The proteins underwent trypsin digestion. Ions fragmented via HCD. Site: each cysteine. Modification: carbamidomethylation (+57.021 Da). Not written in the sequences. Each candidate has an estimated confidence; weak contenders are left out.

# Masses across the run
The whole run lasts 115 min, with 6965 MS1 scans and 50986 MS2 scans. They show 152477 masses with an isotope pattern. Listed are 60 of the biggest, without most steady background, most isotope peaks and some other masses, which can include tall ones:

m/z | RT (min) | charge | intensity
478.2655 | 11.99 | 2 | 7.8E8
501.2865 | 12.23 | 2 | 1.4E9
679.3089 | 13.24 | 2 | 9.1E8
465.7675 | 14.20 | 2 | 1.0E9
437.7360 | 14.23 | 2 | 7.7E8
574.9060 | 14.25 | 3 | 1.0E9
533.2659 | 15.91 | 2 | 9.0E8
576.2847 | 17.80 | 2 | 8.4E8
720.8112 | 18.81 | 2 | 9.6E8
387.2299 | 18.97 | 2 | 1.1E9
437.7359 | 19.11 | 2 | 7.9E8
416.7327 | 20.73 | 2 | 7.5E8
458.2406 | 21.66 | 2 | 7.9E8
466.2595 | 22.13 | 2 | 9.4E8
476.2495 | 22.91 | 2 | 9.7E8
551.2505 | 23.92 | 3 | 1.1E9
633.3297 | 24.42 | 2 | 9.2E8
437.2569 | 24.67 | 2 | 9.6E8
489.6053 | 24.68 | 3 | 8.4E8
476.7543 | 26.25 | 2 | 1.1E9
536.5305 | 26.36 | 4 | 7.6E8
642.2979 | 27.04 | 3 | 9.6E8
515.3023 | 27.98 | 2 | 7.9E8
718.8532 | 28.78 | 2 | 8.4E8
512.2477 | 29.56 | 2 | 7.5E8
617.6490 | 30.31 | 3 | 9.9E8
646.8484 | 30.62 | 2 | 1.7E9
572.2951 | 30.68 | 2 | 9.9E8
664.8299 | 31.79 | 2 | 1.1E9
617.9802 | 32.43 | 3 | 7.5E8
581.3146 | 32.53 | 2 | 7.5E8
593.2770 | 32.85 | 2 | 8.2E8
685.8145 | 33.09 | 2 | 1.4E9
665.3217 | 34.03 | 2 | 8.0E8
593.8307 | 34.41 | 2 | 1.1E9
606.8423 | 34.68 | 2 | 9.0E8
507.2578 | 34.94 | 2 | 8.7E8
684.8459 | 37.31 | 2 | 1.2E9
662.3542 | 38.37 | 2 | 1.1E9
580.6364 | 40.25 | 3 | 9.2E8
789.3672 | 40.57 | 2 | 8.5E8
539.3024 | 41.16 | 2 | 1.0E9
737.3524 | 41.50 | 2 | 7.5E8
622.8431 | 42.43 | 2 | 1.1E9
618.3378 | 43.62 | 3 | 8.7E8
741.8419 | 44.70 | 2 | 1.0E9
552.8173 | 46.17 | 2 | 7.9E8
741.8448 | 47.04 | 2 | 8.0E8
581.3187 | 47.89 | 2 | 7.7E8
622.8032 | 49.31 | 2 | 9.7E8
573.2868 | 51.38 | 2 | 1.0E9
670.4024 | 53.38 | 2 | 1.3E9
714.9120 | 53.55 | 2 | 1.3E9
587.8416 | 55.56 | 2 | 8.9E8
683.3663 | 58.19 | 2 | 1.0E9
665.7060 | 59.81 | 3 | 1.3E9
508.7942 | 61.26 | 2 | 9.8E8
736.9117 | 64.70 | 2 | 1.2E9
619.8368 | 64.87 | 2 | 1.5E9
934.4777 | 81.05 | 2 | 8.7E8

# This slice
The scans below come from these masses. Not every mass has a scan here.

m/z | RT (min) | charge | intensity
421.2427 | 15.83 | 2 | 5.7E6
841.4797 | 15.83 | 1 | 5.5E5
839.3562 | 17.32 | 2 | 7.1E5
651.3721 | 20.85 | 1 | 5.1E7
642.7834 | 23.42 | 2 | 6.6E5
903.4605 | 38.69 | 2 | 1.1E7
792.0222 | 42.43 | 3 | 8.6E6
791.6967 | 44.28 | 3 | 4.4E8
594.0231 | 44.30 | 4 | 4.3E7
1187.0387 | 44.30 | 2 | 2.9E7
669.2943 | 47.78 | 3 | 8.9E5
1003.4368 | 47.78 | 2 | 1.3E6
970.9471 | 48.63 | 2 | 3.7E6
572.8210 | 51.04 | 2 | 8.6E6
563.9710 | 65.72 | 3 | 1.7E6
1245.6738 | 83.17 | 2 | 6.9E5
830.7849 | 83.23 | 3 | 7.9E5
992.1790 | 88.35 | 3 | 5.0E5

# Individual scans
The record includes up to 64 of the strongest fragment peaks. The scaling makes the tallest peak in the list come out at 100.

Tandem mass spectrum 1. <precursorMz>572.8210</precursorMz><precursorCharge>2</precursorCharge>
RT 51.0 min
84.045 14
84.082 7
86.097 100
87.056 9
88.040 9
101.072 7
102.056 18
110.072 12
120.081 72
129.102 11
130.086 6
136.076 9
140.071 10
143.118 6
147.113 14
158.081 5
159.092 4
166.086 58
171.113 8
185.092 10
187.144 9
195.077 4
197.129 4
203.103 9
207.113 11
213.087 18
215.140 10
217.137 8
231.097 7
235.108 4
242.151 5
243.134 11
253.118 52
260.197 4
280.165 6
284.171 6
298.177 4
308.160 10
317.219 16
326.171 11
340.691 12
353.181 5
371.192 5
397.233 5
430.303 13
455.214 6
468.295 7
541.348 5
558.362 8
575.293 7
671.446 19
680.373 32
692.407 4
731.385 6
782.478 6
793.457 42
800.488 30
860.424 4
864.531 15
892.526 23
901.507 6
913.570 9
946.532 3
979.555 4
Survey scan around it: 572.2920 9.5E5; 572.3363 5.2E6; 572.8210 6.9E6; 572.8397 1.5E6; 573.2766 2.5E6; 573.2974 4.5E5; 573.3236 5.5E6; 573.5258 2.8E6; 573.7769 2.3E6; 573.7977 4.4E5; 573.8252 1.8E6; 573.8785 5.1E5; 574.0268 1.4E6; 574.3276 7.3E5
Fragment ions: 166.09 y1, 253.12 y2, 946.53 y8, 468.30 b4, 680.37 b6, 340.69 b6^2+, 793.46 b7, 397.23 b7^2+, 892.53 b8, 979.56 b9, 235.11 y2-H2O, 171.11 a2, 864.53 a8, 185.09 PD-CO internal, 213.09 PD internal, 326.17 PDL internal, 692.41 PIRPDL internal, 86.10 immonium L/I, 88.04 immonium D, 120.08 immonium F
Peptide call: TPIRPDLVSF, 99%

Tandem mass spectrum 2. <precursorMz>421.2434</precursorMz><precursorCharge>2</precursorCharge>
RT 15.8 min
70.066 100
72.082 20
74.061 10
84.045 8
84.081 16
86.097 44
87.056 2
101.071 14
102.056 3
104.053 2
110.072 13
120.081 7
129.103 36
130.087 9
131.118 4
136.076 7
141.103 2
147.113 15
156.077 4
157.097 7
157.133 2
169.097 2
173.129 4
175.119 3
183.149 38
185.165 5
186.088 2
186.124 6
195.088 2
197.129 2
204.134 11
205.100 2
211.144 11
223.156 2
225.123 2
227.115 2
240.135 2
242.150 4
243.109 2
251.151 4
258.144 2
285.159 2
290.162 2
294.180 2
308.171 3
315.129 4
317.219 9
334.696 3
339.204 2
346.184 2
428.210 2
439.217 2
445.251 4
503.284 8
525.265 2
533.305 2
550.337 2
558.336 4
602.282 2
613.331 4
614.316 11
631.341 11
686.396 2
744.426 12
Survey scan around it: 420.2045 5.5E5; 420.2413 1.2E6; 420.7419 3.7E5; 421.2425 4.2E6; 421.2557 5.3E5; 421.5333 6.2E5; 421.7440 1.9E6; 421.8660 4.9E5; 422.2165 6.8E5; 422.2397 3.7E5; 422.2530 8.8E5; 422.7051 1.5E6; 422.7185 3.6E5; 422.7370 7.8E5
Fragment ions: 147.11 y1, 204.13 y2, 317.22 y3, 503.28 y5, 631.34 y6, 744.43 y7, 211.14 b2, 339.20 b3, 525.27 b5, 129.10 y1-H2O, 130.09 y1-NH3, 186.12 y2-H2O, 613.33 y6-H2O, 614.32 y6-NH3, 183.15 a2, 186.09 QG internal, 242.15 LQ internal, 315.13 QGE internal, 70.07 immonium P, 84.05 immonium E-H2O, 84.08 immonium K-NH3, 86.10 immonium L/I, 101.07 immonium Q, 102.06 immonium E
Peptide call: PLQGELGK, 99%

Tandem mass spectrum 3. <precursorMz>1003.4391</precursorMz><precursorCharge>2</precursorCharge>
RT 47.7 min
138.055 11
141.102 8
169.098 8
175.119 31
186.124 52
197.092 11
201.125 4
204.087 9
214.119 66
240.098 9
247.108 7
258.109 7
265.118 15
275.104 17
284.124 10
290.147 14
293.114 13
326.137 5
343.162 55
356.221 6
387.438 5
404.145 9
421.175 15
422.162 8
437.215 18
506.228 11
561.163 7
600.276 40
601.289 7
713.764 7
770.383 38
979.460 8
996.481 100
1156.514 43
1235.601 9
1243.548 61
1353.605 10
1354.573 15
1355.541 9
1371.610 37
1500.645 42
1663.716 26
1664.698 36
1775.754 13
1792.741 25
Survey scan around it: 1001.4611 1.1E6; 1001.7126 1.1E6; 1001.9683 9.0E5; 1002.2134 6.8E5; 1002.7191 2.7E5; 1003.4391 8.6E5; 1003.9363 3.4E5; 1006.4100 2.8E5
Fragment ions: 175.12 y1, 290.15 y2, 437.22 y3, 600.28 y4, 770.38 y6, 996.48 y8, 1156.51 y9, 1243.55 y10, 1371.61 y11, 1500.65 y12, 1663.72 y13, 1792.74 y14, 214.12 b2, 343.16 b3, 506.23 b4, 979.46 y8-NH3, 1353.61 y11-H2O, 1354.57 y11-NH3, 197.09 b2-NH3, 326.14 b3-NH3, 186.12 a2, 240.10 EQ-H2O internal, 258.11 EQ internal, 265.12 EY-CO internal, 275.10 EY-H2O internal, 284.12 PEG internal, 293.11 EY internal, 421.18 YEQ internal
Peptide call: NVEYEQSCPEGLYFDR, 99%

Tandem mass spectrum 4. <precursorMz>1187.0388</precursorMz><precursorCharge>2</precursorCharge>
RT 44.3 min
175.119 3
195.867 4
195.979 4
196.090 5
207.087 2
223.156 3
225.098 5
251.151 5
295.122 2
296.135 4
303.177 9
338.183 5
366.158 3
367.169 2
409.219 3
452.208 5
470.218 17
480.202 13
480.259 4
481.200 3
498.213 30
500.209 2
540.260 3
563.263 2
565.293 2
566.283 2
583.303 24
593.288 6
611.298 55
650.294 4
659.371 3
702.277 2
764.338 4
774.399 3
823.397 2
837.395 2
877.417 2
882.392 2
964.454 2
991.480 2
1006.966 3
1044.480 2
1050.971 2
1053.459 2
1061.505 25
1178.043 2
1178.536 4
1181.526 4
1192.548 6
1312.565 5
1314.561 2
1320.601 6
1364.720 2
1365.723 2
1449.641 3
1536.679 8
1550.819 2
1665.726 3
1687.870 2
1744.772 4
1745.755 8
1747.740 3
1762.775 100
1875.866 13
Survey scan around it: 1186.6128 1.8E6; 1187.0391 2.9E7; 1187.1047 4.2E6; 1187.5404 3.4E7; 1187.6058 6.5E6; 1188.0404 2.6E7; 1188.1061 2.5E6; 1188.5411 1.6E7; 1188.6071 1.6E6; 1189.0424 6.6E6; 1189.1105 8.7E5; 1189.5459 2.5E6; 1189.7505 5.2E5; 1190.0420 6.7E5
Fragment ions: 175.12 y1, 303.18 y2, 563.26 y4, 650.29 y5, 764.34 y6, 877.42 y7, 964.45 y8, 1061.51 y9, 1192.55 y10, 1320.60 y11, 1449.64 y12, 1536.68 y13, 1665.73 y14, 1762.78 y15, 1875.87 y16, 1006.97 y17^2+, 498.21 b5, 611.30 b6, 837.40 b8, 1053.46 b10, 1181.53 b11, 1312.57 b12, 1044.48 y9-NH3, 1744.77 y15-H2O, 1745.76 y15-NH3, 480.20 b5-H2O, 593.29 b6-H2O, 470.22 a5, 583.30 a6, 1178.04 prec-H2O^2+, 1178.54 prec-NH3^2+, 207.09 SH-H2O internal, 223.16 HL-CO internal, 225.10 SH internal, 251.15 HL internal, 296.14 ASH internal, 338.18 SHL internal, 409.22 ASHL internal, 702.28 PESEQM internal
Peptide call: MAASHLPESEQMPSLNSMEQR, 99%

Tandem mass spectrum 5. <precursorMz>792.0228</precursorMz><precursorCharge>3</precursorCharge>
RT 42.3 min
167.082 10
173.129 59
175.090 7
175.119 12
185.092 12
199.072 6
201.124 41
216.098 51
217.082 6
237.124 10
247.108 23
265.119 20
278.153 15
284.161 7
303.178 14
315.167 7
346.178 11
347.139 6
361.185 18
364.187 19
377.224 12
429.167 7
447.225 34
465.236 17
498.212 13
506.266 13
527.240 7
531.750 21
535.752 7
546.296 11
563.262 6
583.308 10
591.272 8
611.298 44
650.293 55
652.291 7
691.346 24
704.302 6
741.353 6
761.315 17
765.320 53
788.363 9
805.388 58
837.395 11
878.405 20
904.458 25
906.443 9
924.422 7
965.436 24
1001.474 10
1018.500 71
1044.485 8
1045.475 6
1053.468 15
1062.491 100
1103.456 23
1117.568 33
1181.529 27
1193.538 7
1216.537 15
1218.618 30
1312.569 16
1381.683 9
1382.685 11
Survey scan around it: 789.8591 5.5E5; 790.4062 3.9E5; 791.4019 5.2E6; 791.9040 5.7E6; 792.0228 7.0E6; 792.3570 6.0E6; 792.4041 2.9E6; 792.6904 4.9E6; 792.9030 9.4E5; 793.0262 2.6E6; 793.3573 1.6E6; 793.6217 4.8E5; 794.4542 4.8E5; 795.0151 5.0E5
Compared with scan 4, the neutral mass is about 0.98 Da heavier. The peaks in common include scan 4's b8, b10, b11, b12, y1, y2, y4 and y5. Moved by the same mass: scan 4's y6 to 765.32, y7 to 878.41, y8 to 965.44, y9 to 1062.49, y10 to 1193.54.
Fragment ions: 175.12 y1, 303.18 y2, 563.26 y4, 650.29 y5, 765.32 y6, 878.41 y7, 965.44 y8, 1062.49 y9, 531.75 y9^2+, 1193.54 y10, 498.21 b5, 611.30 b6, 837.40 b8, 924.42 b9, 1053.47 b10, 527.24 b10^2+, 1181.53 b11, 591.27 b11^2+, 1312.57 b12, 1044.49 y9-H2O, 652.29 y11-H2O^2+, 175.09 a2
Peptide call: MAASHLPESEQMPSLN[+0.9840]SMEQR, 99%

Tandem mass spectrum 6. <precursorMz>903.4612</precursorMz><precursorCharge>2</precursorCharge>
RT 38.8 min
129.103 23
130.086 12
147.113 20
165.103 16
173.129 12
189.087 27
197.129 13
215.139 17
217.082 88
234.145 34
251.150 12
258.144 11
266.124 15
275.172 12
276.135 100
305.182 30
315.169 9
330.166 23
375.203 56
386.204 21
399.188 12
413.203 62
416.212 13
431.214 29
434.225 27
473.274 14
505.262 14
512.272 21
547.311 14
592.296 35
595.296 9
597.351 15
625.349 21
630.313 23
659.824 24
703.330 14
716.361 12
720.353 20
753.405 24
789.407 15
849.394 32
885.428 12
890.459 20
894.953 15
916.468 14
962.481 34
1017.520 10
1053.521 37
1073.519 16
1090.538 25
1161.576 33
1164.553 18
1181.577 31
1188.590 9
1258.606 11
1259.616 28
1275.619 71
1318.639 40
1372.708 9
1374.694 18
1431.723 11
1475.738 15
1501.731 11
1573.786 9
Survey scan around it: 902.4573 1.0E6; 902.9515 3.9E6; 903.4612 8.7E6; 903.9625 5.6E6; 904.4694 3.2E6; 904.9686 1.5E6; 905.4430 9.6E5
Fragment ions: 147.11 y1, 234.15 y2, 305.18 y3, 434.23 y4, 547.31 y5, 789.41 y8, 890.46 y9, 1053.52 y10, 1181.58 y11, 1318.64 y12, 659.82 y12^2+, 1431.72 y13, 716.36 y13^2+, 276.14 b2, 375.20 b3, 625.35 b5, 753.41 b6, 916.47 b7, 1017.52 b8, 1188.59 b10, 1259.62 b11, 630.31 b11^2+, 1372.71 b12, 129.10 y1-H2O, 130.09 y1-NH3, 416.21 y4-H2O, 386.20 y8-H2O^2+, 1164.55 y11-NH3, 597.35 a5, 894.95 prec-NH3^2+, 251.15 LH internal, 266.12 HQ internal
Peptide call: FQVLHQYTGNALEASK, 99%
Probable second peptide in the scan: SEITVNAQLEQSTEQK, 2+, precursor 902.95. Ions: 217.08 b2, 275.17 y2, 330.17 b3, 431.21 b4, 505.26 y4, 592.30 y5, 720.35 y6, 849.39 y7, 962.48 y8, 1090.54 y9, 1161.58 y10, 1275.62 y11, 1374.69 y12, 1475.74 y13

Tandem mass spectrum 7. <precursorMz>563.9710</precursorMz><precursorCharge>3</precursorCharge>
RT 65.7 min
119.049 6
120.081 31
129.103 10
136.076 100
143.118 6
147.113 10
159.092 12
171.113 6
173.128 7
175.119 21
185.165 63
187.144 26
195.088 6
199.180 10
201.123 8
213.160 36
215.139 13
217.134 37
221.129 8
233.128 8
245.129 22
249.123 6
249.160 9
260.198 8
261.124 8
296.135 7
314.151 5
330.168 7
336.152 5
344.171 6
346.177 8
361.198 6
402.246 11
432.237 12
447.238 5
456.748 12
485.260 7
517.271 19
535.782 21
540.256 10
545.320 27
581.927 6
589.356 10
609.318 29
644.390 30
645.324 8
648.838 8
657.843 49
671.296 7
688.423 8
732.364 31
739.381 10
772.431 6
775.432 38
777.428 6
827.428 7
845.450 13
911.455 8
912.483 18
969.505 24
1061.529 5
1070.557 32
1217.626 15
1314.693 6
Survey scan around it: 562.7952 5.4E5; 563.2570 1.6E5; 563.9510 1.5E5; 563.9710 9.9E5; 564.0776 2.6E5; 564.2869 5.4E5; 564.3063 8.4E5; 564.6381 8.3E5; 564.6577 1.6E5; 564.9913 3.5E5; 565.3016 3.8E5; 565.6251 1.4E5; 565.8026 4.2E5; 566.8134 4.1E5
Fragment ions: 175.12 y1, 361.20 y2, 432.24 y3, 545.32 y4, 644.39 y5, 775.43 y6, 912.48 y7, 456.75 y7^2+, 969.51 y8, 485.26 y8^2+, 1070.56 y9, 535.78 y9^2+, 1217.63 y10, 609.32 y10^2+, 1314.69 y11, 657.84 y11^2+, 739.38 y12^2+, 213.16 b2, 344.17 y2-NH3, 648.84 y11-H2O^2+, 185.17 a2, 845.45 prec^2+, 195.09 GH internal, 217.13 PF-CO internal, 221.13 FT-CO internal, 233.13 YP-CO internal, 245.13 PF internal, 249.12 FT internal, 261.12 YP internal, 296.14 TGH internal, 346.18 PFT internal, 540.26 PFTGH internal, 671.30 PFTGHM internal, 120.08 immonium F, 136.08 immonium Y, 159.09 immonium W
Peptide call: VLYPFTGHMVLAWR, 99%

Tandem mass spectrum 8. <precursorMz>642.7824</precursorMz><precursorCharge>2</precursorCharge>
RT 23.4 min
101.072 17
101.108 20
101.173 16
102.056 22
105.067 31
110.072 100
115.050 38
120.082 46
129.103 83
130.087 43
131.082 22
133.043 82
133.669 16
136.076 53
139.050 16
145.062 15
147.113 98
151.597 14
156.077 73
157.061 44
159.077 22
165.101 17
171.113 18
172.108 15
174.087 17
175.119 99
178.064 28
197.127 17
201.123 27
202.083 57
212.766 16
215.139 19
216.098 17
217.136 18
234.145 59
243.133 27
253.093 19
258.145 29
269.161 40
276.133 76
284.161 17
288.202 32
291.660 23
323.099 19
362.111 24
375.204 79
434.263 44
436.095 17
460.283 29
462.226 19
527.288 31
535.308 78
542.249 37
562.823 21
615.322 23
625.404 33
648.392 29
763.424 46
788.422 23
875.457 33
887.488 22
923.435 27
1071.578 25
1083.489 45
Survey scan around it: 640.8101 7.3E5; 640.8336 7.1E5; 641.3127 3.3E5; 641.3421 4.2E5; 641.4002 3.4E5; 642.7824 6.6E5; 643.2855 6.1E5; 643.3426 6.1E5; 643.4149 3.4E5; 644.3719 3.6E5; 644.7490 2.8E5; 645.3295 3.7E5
Fragment ions: 147.11 y1, 234.15 y2, 434.26 y4, 535.31 y5, 648.39 y6, 763.42 y7, 923.44 y8, 462.23 y8^2+, 1083.49 y9, 542.25 y9^2+, 202.08 b2, 362.11 b3, 129.10 y1-H2O, 130.09 y1-NH3, 174.09 a2, 436.10 CCD internal, 101.11 immonium K, 133.04 immonium C(cam)
Peptide call: SNCCDITSLSK, 99%

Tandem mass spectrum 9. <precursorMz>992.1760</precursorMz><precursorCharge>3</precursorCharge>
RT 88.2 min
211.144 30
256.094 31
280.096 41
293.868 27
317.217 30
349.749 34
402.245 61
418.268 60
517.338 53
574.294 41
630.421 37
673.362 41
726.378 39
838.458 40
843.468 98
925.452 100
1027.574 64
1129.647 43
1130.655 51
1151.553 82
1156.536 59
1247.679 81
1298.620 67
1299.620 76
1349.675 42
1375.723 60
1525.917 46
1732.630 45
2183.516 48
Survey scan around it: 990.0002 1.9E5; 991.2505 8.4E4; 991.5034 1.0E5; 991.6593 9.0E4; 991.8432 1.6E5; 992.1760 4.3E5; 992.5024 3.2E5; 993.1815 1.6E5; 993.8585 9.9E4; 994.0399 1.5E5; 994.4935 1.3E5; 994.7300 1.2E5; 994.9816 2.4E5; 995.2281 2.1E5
Fragment ions: 402.25 y4, 574.29 y6, 673.36 y7, 843.47 y9, 1027.57 y11, 1247.68 y13, 1375.72 y15, 838.46 b9, 1156.54 b12
Peptide call: GFAHLAAGLTCGLCGLGAGYAIGIVGDAGVR, 90%

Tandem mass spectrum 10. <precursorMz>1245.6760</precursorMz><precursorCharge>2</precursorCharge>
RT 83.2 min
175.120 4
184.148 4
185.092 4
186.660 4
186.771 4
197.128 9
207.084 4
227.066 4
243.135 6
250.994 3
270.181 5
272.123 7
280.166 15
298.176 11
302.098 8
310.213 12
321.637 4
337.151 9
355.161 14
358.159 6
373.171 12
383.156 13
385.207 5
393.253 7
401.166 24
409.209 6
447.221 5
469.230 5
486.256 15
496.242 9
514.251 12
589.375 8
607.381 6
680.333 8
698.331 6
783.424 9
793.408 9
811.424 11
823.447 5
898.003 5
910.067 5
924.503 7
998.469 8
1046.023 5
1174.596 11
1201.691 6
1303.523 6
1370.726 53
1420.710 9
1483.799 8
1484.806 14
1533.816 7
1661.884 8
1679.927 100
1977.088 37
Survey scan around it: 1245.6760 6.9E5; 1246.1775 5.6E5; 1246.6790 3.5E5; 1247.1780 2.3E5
Fragment ions: 823.45 y7, 924.50 y8, 1174.60 y10, 1370.73 y12, 1483.80 y13, 1679.93 y15, 1977.09 y18, 302.10 b3, 401.17 b4, 514.25 b5, 698.33 b7, 811.42 b8, 783.42 y14-NH3^2+, 227.07 b2-H2O, 383.16 b4-H2O, 496.24 b5-H2O, 680.33 b7-H2O, 793.41 b8-H2O, 373.17 a4, 486.26 a5, 185.09 PS internal, 197.13 PV internal, 243.14 EI internal, 270.18 GVL internal, 272.12 DGV internal, 280.17 LPS-H2O internal, 298.18 LPS internal, 310.21 VLP internal, 385.21 DGVL internal, 447.22 PVSY internal, 607.38 PSIPVL internal, 1484.81 y13 M+1
Peptide call: EDGVLPSIPVLPVSYTTGYEILK, 90%

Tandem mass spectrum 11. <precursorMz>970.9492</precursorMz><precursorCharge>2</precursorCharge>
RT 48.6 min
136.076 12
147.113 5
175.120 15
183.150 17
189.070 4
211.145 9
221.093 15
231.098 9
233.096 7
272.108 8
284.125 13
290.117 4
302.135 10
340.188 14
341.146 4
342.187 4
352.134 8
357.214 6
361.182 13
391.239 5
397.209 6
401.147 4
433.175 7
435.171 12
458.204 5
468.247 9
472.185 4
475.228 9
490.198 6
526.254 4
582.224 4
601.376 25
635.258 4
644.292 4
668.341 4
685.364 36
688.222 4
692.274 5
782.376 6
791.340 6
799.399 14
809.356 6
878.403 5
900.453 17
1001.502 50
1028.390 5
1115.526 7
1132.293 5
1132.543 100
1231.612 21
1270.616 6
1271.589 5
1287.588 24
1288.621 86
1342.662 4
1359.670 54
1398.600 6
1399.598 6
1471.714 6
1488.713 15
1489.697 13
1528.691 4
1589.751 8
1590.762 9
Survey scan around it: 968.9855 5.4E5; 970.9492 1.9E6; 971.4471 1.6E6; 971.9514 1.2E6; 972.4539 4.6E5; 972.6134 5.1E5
Fragment ions: 175.12 y1, 361.18 y3, 475.23 y4, 685.36 y6, 799.40 y7, 900.45 y8, 1001.50 y9, 1132.54 y10, 1231.61 y11, 1288.62 y12, 1359.67 y13, 1488.71 y14, 1589.75 y15, 221.09 b2, 352.13 b3, 582.22 b5, 809.36 b8, 458.20 y4-NH3, 668.34 y6-NH3, 782.38 y7-NH3, 1115.53 y10-NH3, 1270.62 y12-H2O, 435.17 b4-H2O, 635.26 b6-H2O, 692.27 b7-H2O, 791.34 b8-H2O, 183.15 PL-CO internal, 189.07 GM internal, 211.15 PL internal, 231.10 TE internal, 233.10 MT internal, 272.11 GMT-H2O internal, 284.13 TEA-H2O internal, 290.12 GMT internal, 302.14 TEA internal, 433.18 MTEA internal, 136.08 immonium Y, 1590.76 y15 M+1
Peptide call: YGMTEAGVMTTNPLNGER, 99%

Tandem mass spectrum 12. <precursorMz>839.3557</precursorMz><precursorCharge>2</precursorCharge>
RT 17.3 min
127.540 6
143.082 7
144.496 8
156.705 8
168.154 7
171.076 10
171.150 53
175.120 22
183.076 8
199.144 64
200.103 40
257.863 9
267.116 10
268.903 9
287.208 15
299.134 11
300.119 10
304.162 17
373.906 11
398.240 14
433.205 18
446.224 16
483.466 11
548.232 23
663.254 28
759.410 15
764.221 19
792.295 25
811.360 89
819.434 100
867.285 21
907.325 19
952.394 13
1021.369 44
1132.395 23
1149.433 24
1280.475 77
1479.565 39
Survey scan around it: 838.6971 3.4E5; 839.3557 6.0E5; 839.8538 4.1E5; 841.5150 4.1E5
Fragment ions: 175.12 y1, 304.16 y2, 433.21 y3, 548.23 y4, 663.25 y5, 792.30 y6, 907.33 y7, 1021.37 y8, 1149.43 y9, 1280.48 y10, 1479.57 y12, 199.14 b2, 398.24 b4, 1132.40 y9-NH3, 171.15 a2, 200.10 AQ internal
Peptide call: VVAQMQNDEDDEER, 99%

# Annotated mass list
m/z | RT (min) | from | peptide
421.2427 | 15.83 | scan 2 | PLQGELGK
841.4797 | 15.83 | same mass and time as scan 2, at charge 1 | PLQGELGK
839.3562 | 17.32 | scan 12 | VVAQMQNDEDDEER
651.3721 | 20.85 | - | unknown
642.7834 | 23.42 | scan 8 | SNCCDITSLSK
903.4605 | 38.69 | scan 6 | FQVLHQYTGNALEASK
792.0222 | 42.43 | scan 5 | MAASHLPESEQMPSLN[+0.9840]SMEQR
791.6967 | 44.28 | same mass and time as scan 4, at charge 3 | MAASHLPESEQMPSLNSMEQR
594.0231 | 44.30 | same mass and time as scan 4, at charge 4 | MAASHLPESEQMPSLNSMEQR
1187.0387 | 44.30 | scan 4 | MAASHLPESEQMPSLNSMEQR
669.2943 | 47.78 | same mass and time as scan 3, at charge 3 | NVEYEQSCPEGLYFDR
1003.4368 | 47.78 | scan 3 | NVEYEQSCPEGLYFDR
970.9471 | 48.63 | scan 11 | YGMTEAGVMTTNPLNGER
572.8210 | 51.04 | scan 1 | TPIRPDLVSF
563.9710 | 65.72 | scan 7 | VLYPFTGHMVLAWR
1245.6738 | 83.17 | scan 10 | EDGVLPSIPVLPVSYTTGYEILK
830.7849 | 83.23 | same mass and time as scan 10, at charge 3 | EDGVLPSIPVLPVSYTTGYEILK
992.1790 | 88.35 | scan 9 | GFAHLAAGLTCGLCGLGAGYAIGIVGDAGVR